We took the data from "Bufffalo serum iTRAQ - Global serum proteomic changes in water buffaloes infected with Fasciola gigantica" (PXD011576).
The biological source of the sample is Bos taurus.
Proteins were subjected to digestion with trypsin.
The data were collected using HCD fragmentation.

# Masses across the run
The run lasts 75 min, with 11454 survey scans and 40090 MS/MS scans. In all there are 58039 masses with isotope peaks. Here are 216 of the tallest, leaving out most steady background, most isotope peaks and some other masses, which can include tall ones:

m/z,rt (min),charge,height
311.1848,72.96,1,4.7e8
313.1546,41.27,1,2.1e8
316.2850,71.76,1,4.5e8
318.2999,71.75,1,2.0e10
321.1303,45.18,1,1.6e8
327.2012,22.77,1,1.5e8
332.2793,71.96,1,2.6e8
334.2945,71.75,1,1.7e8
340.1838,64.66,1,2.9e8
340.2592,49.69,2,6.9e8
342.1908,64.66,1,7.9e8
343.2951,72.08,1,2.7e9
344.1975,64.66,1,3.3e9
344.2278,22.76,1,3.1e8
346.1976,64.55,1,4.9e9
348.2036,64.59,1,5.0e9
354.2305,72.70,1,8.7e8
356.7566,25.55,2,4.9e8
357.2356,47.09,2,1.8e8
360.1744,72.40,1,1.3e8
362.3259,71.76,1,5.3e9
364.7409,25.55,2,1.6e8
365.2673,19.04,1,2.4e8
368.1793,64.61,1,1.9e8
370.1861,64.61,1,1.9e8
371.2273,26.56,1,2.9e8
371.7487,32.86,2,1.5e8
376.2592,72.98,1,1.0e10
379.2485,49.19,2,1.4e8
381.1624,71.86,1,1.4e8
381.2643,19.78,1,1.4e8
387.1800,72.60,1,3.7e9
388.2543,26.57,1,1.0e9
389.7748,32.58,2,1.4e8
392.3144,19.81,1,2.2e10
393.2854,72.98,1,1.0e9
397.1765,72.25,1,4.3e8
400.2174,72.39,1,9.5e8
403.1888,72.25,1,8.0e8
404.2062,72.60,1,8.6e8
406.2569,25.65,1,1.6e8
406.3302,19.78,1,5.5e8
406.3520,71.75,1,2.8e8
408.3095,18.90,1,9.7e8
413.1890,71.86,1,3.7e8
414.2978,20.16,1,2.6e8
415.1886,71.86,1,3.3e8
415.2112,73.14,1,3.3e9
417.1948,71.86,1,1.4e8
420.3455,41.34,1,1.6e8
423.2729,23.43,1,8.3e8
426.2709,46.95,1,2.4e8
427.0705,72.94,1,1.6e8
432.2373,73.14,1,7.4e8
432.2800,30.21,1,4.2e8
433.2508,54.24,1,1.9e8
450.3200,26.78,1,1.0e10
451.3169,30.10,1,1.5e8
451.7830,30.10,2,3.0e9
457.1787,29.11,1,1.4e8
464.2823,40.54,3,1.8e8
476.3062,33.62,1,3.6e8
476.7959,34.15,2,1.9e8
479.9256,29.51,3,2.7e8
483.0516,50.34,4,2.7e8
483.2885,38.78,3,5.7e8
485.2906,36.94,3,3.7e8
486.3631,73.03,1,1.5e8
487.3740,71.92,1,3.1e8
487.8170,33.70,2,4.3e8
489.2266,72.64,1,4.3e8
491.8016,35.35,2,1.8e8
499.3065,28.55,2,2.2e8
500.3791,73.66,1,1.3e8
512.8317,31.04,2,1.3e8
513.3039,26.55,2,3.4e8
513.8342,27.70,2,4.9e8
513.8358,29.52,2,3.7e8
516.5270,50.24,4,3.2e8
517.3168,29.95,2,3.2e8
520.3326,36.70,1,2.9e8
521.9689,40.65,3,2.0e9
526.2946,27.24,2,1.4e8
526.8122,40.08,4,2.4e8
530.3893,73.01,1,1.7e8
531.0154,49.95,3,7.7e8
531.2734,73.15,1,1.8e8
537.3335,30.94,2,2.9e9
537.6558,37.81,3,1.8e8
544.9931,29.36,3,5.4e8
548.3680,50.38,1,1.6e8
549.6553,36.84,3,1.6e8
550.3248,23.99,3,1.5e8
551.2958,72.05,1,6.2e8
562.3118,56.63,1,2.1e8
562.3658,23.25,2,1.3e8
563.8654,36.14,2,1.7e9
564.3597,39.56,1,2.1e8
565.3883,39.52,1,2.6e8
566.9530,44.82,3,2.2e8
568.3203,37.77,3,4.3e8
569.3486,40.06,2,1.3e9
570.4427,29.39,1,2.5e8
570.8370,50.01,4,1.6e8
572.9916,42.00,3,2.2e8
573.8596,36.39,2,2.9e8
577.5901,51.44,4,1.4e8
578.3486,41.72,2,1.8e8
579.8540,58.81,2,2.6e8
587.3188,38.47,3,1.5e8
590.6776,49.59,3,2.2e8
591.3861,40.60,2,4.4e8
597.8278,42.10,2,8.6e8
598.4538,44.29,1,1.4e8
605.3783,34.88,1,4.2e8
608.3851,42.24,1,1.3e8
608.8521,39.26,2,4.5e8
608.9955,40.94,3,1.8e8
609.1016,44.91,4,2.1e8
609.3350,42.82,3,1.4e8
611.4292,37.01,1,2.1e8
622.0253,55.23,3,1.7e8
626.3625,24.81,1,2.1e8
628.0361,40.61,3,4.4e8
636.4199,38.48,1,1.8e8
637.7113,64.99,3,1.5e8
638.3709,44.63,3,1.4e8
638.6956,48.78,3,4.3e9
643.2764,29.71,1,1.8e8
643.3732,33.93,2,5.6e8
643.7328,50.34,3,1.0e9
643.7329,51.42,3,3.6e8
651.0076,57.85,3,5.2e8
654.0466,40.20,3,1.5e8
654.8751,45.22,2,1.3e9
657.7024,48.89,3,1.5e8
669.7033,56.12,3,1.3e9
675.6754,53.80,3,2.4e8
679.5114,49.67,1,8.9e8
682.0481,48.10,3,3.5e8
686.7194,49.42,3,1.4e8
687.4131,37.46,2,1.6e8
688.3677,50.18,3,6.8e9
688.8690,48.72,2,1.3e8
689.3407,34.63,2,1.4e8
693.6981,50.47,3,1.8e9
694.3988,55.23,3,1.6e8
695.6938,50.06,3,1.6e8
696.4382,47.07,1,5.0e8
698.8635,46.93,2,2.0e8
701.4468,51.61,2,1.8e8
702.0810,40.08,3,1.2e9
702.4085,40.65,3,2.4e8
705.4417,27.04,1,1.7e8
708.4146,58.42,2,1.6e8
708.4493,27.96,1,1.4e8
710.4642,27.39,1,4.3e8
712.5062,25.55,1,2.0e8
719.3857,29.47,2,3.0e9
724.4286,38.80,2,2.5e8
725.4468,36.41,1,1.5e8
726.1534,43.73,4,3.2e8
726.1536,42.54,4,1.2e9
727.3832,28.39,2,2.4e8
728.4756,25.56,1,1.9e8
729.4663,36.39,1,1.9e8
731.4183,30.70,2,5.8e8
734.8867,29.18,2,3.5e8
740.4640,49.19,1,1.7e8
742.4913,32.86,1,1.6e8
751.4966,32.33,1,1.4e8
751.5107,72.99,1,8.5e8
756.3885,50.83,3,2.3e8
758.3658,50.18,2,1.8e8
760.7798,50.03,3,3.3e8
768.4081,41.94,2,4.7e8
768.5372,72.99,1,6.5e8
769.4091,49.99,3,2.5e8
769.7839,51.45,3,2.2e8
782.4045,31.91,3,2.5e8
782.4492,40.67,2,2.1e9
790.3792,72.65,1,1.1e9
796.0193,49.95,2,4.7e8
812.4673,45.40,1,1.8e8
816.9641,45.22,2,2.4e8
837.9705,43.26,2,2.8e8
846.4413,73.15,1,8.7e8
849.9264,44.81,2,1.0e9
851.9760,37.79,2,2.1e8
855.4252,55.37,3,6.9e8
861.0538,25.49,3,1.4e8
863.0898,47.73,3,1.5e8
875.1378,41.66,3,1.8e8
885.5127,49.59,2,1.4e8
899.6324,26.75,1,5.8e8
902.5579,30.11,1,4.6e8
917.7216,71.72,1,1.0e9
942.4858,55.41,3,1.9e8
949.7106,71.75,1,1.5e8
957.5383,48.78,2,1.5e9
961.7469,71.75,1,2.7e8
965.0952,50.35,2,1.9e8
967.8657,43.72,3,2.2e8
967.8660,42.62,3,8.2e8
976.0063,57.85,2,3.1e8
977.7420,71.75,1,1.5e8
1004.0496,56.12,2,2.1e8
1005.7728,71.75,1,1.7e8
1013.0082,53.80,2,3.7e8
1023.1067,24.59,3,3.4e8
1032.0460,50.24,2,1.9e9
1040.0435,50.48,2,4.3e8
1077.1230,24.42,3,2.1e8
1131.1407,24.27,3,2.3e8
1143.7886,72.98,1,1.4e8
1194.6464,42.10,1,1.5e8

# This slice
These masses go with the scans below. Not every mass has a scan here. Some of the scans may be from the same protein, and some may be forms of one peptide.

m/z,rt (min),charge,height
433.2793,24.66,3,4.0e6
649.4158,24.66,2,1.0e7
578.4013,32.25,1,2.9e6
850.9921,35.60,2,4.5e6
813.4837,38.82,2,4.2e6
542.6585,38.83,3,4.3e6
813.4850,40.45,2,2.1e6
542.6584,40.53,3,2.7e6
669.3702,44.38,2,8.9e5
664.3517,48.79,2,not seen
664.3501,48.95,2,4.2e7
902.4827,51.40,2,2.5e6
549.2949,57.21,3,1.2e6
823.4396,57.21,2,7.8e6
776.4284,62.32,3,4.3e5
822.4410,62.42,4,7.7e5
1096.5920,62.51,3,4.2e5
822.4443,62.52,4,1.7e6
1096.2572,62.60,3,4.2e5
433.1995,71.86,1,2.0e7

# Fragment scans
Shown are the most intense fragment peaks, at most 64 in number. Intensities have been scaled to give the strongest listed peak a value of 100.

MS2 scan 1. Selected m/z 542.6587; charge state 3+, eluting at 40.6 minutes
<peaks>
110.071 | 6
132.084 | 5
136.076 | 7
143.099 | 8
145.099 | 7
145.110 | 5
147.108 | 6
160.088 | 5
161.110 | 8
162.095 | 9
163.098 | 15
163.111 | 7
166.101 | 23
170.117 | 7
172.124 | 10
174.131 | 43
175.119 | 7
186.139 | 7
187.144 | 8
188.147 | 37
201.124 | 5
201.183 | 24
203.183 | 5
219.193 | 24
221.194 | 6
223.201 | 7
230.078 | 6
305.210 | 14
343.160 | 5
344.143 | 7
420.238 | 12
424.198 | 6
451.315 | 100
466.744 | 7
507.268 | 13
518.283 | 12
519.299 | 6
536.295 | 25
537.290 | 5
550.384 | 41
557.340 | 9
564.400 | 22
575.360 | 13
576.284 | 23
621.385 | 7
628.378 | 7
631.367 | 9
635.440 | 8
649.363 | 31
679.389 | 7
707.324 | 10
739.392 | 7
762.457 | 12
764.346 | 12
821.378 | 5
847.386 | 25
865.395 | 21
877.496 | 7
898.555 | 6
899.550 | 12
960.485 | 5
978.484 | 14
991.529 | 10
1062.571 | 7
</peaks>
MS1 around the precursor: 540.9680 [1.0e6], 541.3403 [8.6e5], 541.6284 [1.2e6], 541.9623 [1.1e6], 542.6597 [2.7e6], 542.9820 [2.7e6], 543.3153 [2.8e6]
Labelled peaks: 451.315 (y1), 564.400 (y2), 635.440 (y3), 536.295 (b3), 762.457 (b5), 877.496 (b6), 991.529 (b7), 1062.571 (b8), 518.283 (b3-18), 631.367 (b4-18), 343.160 (internal LN(deam)N), 305.210 (tag ion)
Top hit: (itraq8)-SGSLLN(deam)NAIK(itraq8) [0.75]; else (itraq8)-SGSLLNN(deam)AIK(itraq8) [0.25]
Protein: Pregnancy zone protein (LOC506828, F1MJK3, Bos taurus)

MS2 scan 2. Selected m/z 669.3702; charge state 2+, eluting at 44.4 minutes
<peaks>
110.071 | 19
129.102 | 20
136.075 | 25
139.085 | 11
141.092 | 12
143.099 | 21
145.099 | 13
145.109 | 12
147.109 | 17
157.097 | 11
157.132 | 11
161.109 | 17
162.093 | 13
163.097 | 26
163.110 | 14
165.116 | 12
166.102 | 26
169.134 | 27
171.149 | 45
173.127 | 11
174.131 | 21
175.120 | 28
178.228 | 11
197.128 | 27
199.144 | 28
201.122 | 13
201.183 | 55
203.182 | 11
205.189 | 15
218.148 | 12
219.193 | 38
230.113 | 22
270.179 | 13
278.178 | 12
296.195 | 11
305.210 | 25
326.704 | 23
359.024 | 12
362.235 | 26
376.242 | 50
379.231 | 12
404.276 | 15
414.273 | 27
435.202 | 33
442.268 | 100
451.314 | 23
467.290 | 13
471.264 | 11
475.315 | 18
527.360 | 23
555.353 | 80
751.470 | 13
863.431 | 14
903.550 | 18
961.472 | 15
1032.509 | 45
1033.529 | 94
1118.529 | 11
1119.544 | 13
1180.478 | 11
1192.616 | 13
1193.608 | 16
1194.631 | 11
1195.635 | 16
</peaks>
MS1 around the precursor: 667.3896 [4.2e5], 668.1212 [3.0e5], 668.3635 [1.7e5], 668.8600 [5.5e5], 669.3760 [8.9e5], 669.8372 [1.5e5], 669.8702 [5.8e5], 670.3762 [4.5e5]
Labelled peaks: -
Top hit: none found

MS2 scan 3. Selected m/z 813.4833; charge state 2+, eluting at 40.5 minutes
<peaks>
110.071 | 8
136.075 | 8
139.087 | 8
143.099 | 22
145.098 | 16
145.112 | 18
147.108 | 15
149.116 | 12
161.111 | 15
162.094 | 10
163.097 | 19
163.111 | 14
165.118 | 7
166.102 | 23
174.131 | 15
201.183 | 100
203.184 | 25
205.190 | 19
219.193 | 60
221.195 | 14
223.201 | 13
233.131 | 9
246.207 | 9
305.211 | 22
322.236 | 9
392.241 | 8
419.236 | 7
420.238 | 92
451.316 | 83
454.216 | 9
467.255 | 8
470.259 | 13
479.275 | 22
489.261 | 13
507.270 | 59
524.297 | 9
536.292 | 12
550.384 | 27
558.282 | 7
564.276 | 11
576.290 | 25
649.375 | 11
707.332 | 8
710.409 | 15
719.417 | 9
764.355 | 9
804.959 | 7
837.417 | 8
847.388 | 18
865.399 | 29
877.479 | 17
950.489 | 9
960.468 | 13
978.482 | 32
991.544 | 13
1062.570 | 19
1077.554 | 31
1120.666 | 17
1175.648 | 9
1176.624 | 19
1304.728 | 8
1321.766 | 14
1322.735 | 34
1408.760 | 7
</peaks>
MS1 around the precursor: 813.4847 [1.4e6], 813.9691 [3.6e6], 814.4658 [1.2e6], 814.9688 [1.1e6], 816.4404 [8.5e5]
Labelled peaks: 451.316 (y1), 392.241 (b1), 536.292 (b3), 649.375 (b4), 877.479 (b6), 991.544 (b7), 1062.570 (b8), 1175.648 (b9), 804.959 (precursor-17^2), 305.211 (tag ion)
Top hit: (itraq8)-SGSLLN(deam)NAIK(itraq8) [0.75]; else (itraq8)-SGSLLNN(deam)AIK(itraq8) [0.05]; else other [0.20]
Protein: Pregnancy zone protein (LOC506828, F1MJK3, Bos taurus), if the peptide is right

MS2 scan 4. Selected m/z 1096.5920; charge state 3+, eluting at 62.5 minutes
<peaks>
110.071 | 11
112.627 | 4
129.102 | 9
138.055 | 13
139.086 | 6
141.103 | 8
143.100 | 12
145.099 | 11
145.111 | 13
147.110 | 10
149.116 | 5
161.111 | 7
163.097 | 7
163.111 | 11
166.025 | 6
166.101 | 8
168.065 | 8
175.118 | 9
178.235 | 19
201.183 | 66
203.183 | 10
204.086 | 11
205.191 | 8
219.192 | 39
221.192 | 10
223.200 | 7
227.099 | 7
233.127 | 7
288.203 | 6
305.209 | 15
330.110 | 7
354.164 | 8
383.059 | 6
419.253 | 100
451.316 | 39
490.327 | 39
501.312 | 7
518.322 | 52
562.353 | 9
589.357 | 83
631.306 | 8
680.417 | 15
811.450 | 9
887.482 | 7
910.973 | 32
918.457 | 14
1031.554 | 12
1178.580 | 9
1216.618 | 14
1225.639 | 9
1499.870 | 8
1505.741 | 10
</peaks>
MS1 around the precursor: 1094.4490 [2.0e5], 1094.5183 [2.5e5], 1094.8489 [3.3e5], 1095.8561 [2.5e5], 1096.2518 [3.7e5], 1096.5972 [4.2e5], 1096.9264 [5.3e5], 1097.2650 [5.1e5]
Labelled peaks: 451.316 (y1), 680.417 (y3), 811.450 (y4), 419.253 (b1), 518.322 (b2), 589.357 (b3), 918.457 (b6), 1031.554 (b7), 562.353 (y2-17), 490.327 (a2), 227.099 (internal PE), 330.110 (internal PAC[+58.0055]), 305.209 (tag ion)
Top hit: [+304.2054]-NVAPAC[+58.0055]LPEK[+304.2054]DWAEATLMTQK[+304.2054] at M+1 [0.90]
Protein: Coagulation factor X (F10, P00743, Bos taurus)

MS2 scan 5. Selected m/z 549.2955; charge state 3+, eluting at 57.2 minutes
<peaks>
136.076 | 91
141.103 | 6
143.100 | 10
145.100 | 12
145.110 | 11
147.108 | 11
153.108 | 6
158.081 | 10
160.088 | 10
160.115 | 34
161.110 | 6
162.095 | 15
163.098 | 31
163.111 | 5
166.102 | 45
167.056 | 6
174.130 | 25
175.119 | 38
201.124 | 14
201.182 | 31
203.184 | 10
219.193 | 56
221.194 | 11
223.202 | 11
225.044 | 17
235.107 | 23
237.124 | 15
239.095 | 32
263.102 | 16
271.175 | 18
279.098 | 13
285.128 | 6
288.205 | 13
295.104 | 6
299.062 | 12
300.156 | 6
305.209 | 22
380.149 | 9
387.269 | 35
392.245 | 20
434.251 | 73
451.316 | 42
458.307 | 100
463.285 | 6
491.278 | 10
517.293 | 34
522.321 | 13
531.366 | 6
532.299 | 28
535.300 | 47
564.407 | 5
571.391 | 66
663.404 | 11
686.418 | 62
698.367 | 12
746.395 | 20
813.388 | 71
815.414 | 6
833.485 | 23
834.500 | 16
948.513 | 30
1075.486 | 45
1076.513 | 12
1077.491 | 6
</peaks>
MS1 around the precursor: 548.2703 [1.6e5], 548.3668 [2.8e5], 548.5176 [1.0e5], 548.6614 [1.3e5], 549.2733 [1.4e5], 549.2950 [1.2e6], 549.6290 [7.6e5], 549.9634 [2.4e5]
Labelled peaks: 175.119 (y1), 288.205 (y2), 387.269 (y3), 458.307 (y4), 571.391 (y5), 686.418 (y6), 833.485 (y7), 948.513 (y8), 434.251 (b1), 535.300 (b2), 698.367 (b3), 813.388 (b4), 1075.486 (b6), 271.175 (y2-17), 517.293 (b2-18), 235.107 (internal DF-28), 263.102 (internal DF), 279.098 (internal YD), 300.156 (internal DIA), 136.076 (immonium Y), 305.209 (tag ion)
Top hit: (itraq8)-ETYDFDIAVLR [0.99]
Protein: Coagulation factor X (F10, P00743, Bos taurus)

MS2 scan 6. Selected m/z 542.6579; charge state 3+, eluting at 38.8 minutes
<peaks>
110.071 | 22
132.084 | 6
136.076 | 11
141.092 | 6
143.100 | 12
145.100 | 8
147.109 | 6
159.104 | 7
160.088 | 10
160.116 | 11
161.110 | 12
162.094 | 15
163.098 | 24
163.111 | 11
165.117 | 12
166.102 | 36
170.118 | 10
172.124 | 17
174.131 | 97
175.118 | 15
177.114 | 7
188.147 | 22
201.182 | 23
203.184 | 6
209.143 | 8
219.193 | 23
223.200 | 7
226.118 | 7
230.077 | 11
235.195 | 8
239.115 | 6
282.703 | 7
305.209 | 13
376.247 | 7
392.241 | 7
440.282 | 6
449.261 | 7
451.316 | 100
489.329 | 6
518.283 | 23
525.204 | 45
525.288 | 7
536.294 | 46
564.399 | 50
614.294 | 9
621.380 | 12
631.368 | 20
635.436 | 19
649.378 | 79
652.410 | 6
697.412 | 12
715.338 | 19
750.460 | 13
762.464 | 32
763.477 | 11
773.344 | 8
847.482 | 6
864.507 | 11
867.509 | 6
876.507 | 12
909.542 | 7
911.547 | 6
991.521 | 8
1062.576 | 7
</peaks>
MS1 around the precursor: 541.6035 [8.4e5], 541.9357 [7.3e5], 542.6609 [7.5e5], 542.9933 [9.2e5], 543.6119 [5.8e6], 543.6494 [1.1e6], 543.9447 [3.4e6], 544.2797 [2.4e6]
Labelled peaks: 451.316 (y1), 564.399 (y2), 282.703 (y2^2), 635.436 (y3), 750.460 (y4), 864.507 (y5), 392.241 (b1), 449.261 (b2), 536.294 (b3), 649.378 (b4), 762.464 (b5), 876.507 (b6), 991.521 (b7), 1062.576 (b8), 847.482 (y5-17), 518.283 (b3-18), 631.368 (b4-18), 621.380 (a4), 230.077 (internal NN(deam)), 305.209 (tag ion)
Top hit: (itraq8)-SGSLLNN(deam)AIK(itraq8) [0.99]
Protein: Pregnancy zone protein (LOC506828, F1MJK3, Bos taurus)

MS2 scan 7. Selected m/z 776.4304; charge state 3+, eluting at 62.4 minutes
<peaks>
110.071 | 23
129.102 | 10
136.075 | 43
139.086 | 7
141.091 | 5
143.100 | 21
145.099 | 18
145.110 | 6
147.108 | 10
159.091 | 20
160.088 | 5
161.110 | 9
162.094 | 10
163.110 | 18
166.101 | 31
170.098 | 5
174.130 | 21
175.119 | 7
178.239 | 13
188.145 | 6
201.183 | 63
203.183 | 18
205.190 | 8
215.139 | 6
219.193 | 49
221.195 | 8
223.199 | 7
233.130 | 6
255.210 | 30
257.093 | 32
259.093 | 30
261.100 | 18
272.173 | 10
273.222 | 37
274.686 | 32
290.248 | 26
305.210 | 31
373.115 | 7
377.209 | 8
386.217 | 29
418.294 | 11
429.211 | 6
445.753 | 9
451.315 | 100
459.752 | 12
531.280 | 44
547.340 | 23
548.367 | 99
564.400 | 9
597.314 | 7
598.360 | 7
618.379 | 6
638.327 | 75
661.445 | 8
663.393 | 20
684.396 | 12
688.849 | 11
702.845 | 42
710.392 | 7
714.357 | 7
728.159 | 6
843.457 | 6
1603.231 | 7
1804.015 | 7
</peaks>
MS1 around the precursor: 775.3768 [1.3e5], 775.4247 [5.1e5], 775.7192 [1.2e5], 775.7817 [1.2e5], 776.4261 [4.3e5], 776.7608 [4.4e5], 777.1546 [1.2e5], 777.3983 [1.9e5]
Labelled peaks: 451.315 (y1), 548.367 (y2), 274.686 (y2^2), 661.445 (y3), 418.294 (b1), 547.340 (b2), 684.396 (b3), 386.217 (b4^2), 459.752 (b5^2), 531.280 (b6^2), 638.327 (b8^2), 702.845 (b9^2), 377.209 (b4-18^2), 110.071 (immonium H), 136.075 (immonium Y), 305.210 (tag ion)
Top hit: (itraq8)-IEHSFE(me)VDEYVLPK(itraq8) [0.90]
Protein: Pregnancy zone protein (LOC506828, F1MJK3, Bos taurus)

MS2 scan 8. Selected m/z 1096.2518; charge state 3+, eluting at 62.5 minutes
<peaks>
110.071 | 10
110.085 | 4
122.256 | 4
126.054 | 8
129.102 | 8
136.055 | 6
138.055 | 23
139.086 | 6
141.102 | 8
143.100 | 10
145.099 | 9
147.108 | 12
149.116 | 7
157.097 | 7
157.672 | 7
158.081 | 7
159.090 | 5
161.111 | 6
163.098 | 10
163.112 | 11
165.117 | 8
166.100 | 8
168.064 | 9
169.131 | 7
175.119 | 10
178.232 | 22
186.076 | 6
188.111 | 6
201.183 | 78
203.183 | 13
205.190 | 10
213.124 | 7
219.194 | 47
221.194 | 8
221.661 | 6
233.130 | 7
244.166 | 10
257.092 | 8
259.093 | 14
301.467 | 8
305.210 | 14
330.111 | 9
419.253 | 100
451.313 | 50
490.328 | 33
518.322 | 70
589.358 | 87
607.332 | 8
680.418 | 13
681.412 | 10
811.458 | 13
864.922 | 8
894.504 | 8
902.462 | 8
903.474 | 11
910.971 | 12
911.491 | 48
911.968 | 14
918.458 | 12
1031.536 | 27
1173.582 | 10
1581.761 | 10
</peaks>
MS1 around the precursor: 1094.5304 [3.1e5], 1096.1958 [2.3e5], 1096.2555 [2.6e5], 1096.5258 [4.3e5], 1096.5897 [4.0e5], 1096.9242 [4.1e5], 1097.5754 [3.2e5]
Labelled peaks: 451.313 (y1), 680.418 (y3), 811.458 (y4), 419.253 (b1), 518.322 (b2), 589.358 (b3), 918.458 (b6), 1031.536 (b7), 1173.582 (b16-17^2), 490.328 (a2), 330.111 (internal PAC[+58.0055]), 159.090 (immonium W), 305.210 (tag ion)
Top hit: [+304.2054]-NVAPAC[+58.0055]LPEK[+304.2054]DWAEATLMTQK[+304.2054] [0.90]
Protein: Coagulation factor X (F10, P00743, Bos taurus)

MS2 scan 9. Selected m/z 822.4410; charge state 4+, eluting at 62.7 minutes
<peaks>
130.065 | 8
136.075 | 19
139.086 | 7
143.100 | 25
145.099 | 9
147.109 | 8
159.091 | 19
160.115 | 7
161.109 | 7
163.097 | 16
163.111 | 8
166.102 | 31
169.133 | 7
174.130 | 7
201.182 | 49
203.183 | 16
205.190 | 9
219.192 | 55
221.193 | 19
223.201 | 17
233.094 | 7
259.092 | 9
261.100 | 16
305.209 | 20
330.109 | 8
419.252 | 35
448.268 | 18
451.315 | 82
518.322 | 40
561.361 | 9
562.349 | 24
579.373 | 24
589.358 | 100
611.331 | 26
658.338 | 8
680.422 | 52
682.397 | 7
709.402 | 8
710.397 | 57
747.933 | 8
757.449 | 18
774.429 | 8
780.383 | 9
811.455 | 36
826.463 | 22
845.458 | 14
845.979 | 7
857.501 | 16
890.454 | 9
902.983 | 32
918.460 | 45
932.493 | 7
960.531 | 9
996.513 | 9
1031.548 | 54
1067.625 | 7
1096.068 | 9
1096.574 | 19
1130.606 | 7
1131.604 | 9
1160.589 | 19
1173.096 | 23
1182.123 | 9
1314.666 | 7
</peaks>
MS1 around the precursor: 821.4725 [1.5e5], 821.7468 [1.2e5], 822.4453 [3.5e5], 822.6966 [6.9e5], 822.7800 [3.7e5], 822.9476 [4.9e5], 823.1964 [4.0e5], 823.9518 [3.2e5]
Same neutral mass as scan 8, in a different charge state and at about the same time. Shared peaks include that scan's b1, b2, b3, b6, b7, y1, y3 and y4.
Labelled peaks: 451.315 (y1), 579.373 (y2), 680.422 (y3), 811.455 (y4), 419.252 (b1), 518.322 (b2), 589.358 (b3), 757.449 (b5), 918.460 (b6), 1031.548 (b7), 902.983 (b11^2), 1096.068 (b14^2), 1131.604 (b15^2), 1182.123 (b16^2), 562.349 (y2-17), 1173.096 (b16-18^2), 561.361 (a3), 233.094 (internal MT), 330.109 (internal PAC[+58.0055]), 774.429 (internal PEK[+304.2054]D), 159.091 (immonium W), 305.209 (tag ion), 1096.574 (b14^2+i)
Top hit: [+304.2054]-NVAPAC[+58.0055]LPEK[+304.2054]DWAEATLMTQK[+304.2054] [0.90]
Protein: Coagulation factor X (F10, P00743, Bos taurus)

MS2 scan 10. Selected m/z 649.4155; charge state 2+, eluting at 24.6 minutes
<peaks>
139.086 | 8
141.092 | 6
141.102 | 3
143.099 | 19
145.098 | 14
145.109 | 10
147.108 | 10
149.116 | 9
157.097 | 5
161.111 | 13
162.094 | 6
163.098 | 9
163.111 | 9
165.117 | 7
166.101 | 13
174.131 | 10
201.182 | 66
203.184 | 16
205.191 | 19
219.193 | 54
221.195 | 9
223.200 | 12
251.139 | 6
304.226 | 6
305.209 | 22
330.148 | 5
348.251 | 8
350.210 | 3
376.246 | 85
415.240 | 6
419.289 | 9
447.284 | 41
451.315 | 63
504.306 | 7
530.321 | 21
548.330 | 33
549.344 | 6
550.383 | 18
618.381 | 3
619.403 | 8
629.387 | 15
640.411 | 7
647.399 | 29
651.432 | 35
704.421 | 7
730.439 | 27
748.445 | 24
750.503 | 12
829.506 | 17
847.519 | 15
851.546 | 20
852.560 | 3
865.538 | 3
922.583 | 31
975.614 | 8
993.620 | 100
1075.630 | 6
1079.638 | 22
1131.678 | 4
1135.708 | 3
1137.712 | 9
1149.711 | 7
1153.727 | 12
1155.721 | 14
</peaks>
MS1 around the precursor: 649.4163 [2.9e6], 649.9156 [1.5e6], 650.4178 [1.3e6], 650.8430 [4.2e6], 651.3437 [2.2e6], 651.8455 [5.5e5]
Labelled peaks: 451.315 (y1), 550.383 (y2), 651.432 (y3), 750.503 (y4), 851.546 (y5), 922.583 (y6), 376.246 (b1), 447.284 (b2), 548.330 (b3), 647.399 (b4), 748.445 (b5), 847.519 (b6), 530.321 (b3-18), 629.387 (b4-18), 730.439 (b5-18), 829.506 (b6-18), 348.251 (a1), 419.289 (a2), 619.403 (a4), 640.411 (precursor-18^2), 305.209 (tag ion)
Top hit: (itraq8)-AATVTVK(itraq8) [0.99]
Protein: Pregnancy zone protein (LOC506828, F1MJK3, Bos taurus)

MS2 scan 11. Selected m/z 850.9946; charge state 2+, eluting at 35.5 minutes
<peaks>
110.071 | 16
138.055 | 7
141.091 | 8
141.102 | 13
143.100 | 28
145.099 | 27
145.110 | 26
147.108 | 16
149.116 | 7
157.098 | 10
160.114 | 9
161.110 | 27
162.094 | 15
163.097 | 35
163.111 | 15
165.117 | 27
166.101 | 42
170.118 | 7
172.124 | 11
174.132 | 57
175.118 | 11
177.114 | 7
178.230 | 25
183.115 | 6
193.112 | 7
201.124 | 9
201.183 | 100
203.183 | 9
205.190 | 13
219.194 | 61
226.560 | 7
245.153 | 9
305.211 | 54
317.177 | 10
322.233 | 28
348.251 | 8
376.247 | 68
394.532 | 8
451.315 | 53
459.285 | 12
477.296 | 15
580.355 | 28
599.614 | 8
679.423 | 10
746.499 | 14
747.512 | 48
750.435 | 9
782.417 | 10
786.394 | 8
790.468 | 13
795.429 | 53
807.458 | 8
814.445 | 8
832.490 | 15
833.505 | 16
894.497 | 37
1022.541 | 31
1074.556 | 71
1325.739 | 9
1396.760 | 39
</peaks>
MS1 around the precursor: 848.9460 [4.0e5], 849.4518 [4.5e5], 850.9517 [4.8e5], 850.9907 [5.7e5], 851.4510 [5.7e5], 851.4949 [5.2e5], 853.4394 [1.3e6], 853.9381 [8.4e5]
Labelled peaks: -
Top hit: unknown

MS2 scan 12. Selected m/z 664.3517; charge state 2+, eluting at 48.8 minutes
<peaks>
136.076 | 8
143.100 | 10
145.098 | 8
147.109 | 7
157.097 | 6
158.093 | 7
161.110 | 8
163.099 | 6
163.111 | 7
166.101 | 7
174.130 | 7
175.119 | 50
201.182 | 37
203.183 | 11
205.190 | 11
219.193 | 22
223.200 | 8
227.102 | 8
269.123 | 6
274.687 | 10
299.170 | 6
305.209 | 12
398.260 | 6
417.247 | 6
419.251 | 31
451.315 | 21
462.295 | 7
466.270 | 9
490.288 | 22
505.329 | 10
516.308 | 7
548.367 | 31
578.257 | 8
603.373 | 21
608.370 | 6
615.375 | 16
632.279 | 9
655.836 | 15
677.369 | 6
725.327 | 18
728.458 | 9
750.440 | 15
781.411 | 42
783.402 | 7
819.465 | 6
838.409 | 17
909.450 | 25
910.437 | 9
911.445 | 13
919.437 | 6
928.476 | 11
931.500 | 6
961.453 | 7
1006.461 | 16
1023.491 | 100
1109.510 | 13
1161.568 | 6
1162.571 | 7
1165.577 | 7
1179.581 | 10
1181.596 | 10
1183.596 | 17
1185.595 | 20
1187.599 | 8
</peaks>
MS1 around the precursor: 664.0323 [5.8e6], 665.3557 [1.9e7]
Labelled peaks: 175.119 (y1), 417.247 (y3), 578.257 (y4), 725.327 (y5), 838.409 (y6), 909.450 (y7), 419.251 (b1), 490.288 (b2), 603.373 (b3), 750.440 (b4), 911.445 (b5), 158.093 (y1-17), 462.295 (a2), 655.836 (precursor-17^2), 305.209 (tag ion)
Top hit: [+304.2054]-NALFC[+58.0055]LER [0.90]
Protein: Pregnancy zone protein (LOC506828, F1MJK3, Bos taurus)

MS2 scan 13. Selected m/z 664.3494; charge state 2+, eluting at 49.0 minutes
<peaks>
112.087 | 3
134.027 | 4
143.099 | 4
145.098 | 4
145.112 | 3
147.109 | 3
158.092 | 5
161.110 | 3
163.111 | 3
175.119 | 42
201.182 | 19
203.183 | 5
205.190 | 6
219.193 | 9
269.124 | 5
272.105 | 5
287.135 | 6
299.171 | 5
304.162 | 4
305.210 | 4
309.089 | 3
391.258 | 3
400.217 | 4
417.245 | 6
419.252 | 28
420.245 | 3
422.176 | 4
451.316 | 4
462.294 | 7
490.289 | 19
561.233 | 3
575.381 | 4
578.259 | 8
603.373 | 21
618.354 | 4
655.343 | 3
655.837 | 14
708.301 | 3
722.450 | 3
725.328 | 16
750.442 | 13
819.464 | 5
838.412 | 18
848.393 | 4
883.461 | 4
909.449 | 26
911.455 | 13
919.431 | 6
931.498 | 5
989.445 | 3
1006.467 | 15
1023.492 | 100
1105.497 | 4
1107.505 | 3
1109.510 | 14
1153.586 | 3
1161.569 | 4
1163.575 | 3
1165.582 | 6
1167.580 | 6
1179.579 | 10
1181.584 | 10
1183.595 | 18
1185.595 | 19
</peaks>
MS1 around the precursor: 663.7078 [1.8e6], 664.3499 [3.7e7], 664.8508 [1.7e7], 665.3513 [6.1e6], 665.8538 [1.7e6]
Same precursor as scan 12 and at about the same time. Recurring here: that scan's b4, b5, y1, y3, y4, y5, y6 and y7.
Labelled peaks: 175.119 (y1), 304.162 (y2), 417.245 (y3), 578.259 (y4), 725.328 (y5), 838.412 (y6), 909.449 (y7), 419.252 (b1), 490.289 (b2), 603.373 (b3), 750.442 (b4), 911.455 (b5), 1153.586 (b7), 158.092 (y1-17), 287.135 (y2-17), 400.217 (y3-17), 561.233 (y4-17), 708.301 (y5-17), 391.258 (a1), 462.294 (a2), 575.381 (a3), 722.450 (a4), 883.461 (a5), 655.343 (precursor-18^2), 655.837 (precursor-17^2), 309.089 (internal FC[+58.0055]), 422.176 (internal LFC[+58.0055]), 112.087 (immonium R-17), 305.210 (tag ion)
Top hit: [+304.2054]-NALFC[+58.0055]LER [0.90]
Protein: Pregnancy zone protein (LOC506828, F1MJK3, Bos taurus)

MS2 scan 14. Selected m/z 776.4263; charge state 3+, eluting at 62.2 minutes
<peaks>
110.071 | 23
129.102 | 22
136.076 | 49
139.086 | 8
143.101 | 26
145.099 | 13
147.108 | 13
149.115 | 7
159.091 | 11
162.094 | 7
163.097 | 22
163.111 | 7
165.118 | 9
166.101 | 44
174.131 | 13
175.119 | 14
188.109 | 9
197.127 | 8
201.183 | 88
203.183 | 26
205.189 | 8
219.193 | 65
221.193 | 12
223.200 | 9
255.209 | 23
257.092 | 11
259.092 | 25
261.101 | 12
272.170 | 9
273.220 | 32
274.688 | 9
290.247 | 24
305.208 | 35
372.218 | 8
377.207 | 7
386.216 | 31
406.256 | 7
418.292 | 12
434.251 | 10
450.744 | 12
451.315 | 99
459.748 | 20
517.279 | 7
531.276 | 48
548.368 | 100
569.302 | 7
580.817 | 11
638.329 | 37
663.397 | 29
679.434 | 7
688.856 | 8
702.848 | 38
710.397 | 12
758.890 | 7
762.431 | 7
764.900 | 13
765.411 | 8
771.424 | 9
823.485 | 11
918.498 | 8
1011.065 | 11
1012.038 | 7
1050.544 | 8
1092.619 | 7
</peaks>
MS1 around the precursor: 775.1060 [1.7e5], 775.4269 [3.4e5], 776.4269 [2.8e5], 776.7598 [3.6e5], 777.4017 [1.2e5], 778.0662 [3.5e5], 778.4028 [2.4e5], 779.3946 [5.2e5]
The same precursor as scan 7 and at about the same time. Recurring here: scan 7's b4^2, b5^2, b6^2, b8^2, b9^2, y1, y2 and y2^2.
Labelled peaks: 451.315 (y1), 548.368 (y2), 274.688 (y2^2), 418.292 (b1), 771.424 (b4), 386.216 (b4^2), 918.498 (b5), 459.748 (b5^2), 531.276 (b6^2), 580.817 (b7^2), 638.329 (b8^2), 702.848 (b9^2), 377.207 (b4-18^2), 450.744 (b5-18^2), 110.071 (immonium H), 136.076 (immonium Y), 305.208 (tag ion)
Top hit: (itraq8)-IEHSFE(me)VDEYVLPK(itraq8) [0.90]
Protein: Pregnancy zone protein (LOC506828, F1MJK3, Bos taurus)

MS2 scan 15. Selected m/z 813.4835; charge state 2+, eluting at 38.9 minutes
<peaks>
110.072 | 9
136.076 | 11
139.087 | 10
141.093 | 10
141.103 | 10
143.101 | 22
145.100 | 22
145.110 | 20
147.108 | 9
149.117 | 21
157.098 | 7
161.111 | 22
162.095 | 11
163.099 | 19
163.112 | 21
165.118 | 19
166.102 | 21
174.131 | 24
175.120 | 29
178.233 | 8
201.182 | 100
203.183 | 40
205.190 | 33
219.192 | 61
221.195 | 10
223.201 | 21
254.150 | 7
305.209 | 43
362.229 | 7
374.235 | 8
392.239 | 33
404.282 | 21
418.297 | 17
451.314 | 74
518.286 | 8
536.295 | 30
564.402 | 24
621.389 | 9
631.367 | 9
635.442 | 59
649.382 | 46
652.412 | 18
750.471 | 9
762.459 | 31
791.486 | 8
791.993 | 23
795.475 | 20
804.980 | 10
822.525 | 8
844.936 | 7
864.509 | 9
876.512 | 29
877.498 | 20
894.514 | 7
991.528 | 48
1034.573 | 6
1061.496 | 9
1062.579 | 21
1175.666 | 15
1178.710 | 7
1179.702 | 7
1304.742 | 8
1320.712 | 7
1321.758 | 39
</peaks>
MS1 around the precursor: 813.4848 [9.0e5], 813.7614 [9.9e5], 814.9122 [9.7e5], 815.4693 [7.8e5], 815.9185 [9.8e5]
The same neutral mass as scan 6, at another charge and at about the same time. Shared peaks include that scan's b6, b7, b8, y1, y2, y3, y4 and y5.
Labelled peaks: 451.314 (y1), 564.402 (y2), 635.442 (y3), 750.471 (y4), 864.509 (y5), 392.239 (b1), 536.295 (b3), 649.382 (b4), 762.459 (b5), 876.512 (b6), 991.528 (b7), 1062.579 (b8), 1175.666 (b9), 518.286 (b3-18), 631.367 (b4-18), 621.389 (a4), 1034.573 (a8), 804.980 (precursor-17^2)
Top hit: (itraq8)-SGSLLNN(deam)AIK(itraq8) [0.99]
Protein: Pregnancy zone protein (LOC506828, F1MJK3, Bos taurus)

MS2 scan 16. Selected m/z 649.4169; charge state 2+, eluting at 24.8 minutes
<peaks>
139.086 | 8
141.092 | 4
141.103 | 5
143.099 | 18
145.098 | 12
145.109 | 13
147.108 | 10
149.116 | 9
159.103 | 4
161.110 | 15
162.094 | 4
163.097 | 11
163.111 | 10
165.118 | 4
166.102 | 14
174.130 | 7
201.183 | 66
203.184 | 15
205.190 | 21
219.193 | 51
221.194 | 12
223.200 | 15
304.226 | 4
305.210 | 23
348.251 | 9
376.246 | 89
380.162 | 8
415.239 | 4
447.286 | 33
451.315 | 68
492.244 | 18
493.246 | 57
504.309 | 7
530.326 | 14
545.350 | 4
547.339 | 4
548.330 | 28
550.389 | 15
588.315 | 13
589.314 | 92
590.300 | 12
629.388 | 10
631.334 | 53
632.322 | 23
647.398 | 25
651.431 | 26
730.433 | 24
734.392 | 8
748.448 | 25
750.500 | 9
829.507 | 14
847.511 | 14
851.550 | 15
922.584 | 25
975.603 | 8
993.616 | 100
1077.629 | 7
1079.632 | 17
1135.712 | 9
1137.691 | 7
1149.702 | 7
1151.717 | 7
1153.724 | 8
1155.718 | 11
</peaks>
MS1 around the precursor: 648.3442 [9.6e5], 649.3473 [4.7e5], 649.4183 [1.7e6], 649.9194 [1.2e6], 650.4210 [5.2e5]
Same precursor as scan 10 and at about the same time. Recurring here: scan 10's b5, b6, y1, y2, y3, y4, y5 and y6.
Labelled peaks: 451.315 (y1), 550.389 (y2), 651.431 (y3), 750.500 (y4), 851.550 (y5), 922.584 (y6), 376.246 (b1), 447.286 (b2), 548.330 (b3), 647.398 (b4), 748.448 (b5), 847.511 (b6), 530.326 (b3-18), 629.388 (b4-18), 730.433 (b5-18), 829.507 (b6-18), 348.251 (a1), 305.210 (tag ion)
Top hit: (itraq8)-AATVTVK(itraq8) [0.99]
Protein: Pregnancy zone protein (LOC506828, F1MJK3, Bos taurus)

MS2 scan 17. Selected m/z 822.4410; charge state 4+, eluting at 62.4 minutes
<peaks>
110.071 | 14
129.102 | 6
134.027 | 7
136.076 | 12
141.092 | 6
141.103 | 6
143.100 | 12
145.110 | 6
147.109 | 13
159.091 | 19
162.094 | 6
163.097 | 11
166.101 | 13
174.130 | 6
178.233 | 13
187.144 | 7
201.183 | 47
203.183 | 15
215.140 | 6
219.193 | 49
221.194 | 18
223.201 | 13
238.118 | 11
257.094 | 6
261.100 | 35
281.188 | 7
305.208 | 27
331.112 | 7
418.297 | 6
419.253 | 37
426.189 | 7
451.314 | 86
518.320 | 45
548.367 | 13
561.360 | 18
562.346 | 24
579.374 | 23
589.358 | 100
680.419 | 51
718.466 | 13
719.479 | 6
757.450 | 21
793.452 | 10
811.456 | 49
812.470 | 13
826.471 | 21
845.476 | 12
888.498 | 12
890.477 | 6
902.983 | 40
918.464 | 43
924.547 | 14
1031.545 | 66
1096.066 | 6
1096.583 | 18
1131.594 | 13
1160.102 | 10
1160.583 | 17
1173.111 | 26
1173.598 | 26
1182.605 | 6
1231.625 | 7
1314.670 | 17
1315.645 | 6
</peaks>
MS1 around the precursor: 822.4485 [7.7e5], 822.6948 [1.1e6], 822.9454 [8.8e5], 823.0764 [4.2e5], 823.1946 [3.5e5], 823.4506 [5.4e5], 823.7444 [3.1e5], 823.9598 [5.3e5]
The same precursor as scan 9 and at about the same time. Shared peaks include scan 9's b7, b11^2, b14^2, b15^2, y1, y2, y3 and y4.
Labelled peaks: 451.314 (y1), 579.374 (y2), 680.419 (y3), 811.456 (y4), 924.547 (y5), 419.253 (b1), 518.320 (b2), 589.358 (b3), 757.450 (b5), 918.464 (b6), 1031.545 (b7), 845.476 (b10^2), 902.983 (b11^2), 1096.066 (b14^2), 1131.594 (b15^2), 562.346 (y2-17), 793.452 (y4-18), 1173.111 (b16-18^2), 1173.598 (b16-17^2), 561.360 (a3), 187.144 (internal TL-28), 215.140 (internal TL), 159.091 (immonium W), 305.208 (tag ion)
Top hit: [+304.2054]-NVAPAC[+58.0055]LPEK[+304.2054]DWAEATLMTQK[+304.2054] [0.90]
Protein: Coagulation factor X (F10, P00743, Bos taurus)

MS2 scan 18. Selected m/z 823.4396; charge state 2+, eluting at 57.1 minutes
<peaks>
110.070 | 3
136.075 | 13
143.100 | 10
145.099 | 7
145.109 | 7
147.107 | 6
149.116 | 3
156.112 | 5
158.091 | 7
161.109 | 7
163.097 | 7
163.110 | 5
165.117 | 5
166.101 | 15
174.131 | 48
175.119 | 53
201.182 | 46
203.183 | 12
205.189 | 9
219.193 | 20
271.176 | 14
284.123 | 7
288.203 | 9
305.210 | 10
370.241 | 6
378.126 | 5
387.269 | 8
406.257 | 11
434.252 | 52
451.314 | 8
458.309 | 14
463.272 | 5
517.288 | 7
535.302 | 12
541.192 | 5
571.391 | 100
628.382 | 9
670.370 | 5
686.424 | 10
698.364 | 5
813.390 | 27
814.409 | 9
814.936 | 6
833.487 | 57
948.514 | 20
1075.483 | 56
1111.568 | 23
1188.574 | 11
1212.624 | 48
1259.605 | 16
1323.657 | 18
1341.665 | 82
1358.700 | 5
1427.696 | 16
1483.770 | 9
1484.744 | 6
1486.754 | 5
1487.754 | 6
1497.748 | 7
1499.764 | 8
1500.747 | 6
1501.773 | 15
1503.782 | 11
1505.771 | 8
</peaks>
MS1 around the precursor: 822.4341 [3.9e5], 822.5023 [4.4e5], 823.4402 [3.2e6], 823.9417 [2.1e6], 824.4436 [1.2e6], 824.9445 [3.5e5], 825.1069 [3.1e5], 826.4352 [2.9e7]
Same neutral mass as scan 5, in a different charge state and at about the same time. Recurring here: that scan's y1, y2, y3, y4, y5, y6, y7 and y8.
Labelled peaks: 175.119 (y1), 288.203 (y2), 387.269 (y3), 458.309 (y4), 571.391 (y5), 686.424 (y6), 833.487 (y7), 948.514 (y8), 1111.568 (y9), 1212.624 (y10), 434.252 (b1), 535.302 (b2), 698.364 (b3), 813.390 (b4), 1075.483 (b6), 1188.574 (b7), 1259.605 (b8), 158.091 (y1-17), 271.176 (y2-17), 370.241 (y3-17), 517.288 (b2-18), 406.257 (a1), 670.370 (a3), 814.936 (precursor-17^2), 378.126 (internal DFD), 541.192 (internal YDFD), 136.075 (immonium Y), 305.210 (tag ion)
Top hit: (itraq8)-ETYDFDIAVLR [0.99]
Protein: Coagulation factor X (F10, P00743, Bos taurus)

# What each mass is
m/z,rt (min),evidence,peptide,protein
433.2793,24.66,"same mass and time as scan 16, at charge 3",(itraq8)-AATVTVK(itraq8),Pregnancy zone protein (F1MJK3)
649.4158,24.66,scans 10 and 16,(itraq8)-AATVTVK(itraq8),Pregnancy zone protein (F1MJK3)
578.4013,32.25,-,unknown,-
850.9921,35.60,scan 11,unknown,-
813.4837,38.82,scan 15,(itraq8)-SGSLLNN(deam)AIK(itraq8),Pregnancy zone protein (F1MJK3)
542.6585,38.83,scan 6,(itraq8)-SGSLLNN(deam)AIK(itraq8),Pregnancy zone protein (F1MJK3)
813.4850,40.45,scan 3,(itraq8)-SGSLLN(deam)NAIK(itraq8) (uncertain),"Pregnancy zone protein (F1MJK3), if the peptide is right"
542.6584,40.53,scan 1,(itraq8)-SGSLLN(deam)NAIK(itraq8) (site uncertain),Pregnancy zone protein (F1MJK3)
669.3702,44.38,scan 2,unknown,-
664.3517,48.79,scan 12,[+304.2054]-NALFC[+58.0055]LER,Pregnancy zone protein (F1MJK3)
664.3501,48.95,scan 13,[+304.2054]-NALFC[+58.0055]LER,Pregnancy zone protein (F1MJK3)
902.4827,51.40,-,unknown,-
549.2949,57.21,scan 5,(itraq8)-ETYDFDIAVLR,F10
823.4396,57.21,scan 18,(itraq8)-ETYDFDIAVLR,F10
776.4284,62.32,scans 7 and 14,(itraq8)-IEHSFE(me)VDEYVLPK(itraq8),Pregnancy zone protein (F1MJK3)
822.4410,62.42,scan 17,[+304.2054]-NVAPAC[+58.0055]LPEK[+304.2054]DWAEATLMTQK[+304.2054],F10
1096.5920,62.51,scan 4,[+304.2054]-NVAPAC[+58.0055]LPEK[+304.2054]DWAEATLMTQK[+304.2054] at M+1,F10
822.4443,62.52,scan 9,[+304.2054]-NVAPAC[+58.0055]LPEK[+304.2054]DWAEATLMTQK[+304.2054],F10
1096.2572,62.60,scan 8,[+304.2054]-NVAPAC[+58.0055]LPEK[+304.2054]DWAEATLMTQK[+304.2054],F10
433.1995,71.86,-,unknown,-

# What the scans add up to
- Scans 1, 6, 7, 10, 12, 13, 14, 15 and 16: 4 peptides of Pregnancy zone protein (LOC506828, F1MJK3, Bos taurus). These scans cover residues 210-223, 1098-1107, 1138-1145 and 1289-1295 of its 1491 residues. Scan 3 may belong here too.
- Scans 4, 5, 8, 9, 17 and 18: 2 peptides of Coagulation factor X (F10, P00743, Bos taurus). These scans cover residues 316-326 and 336-356 of its 492 residues.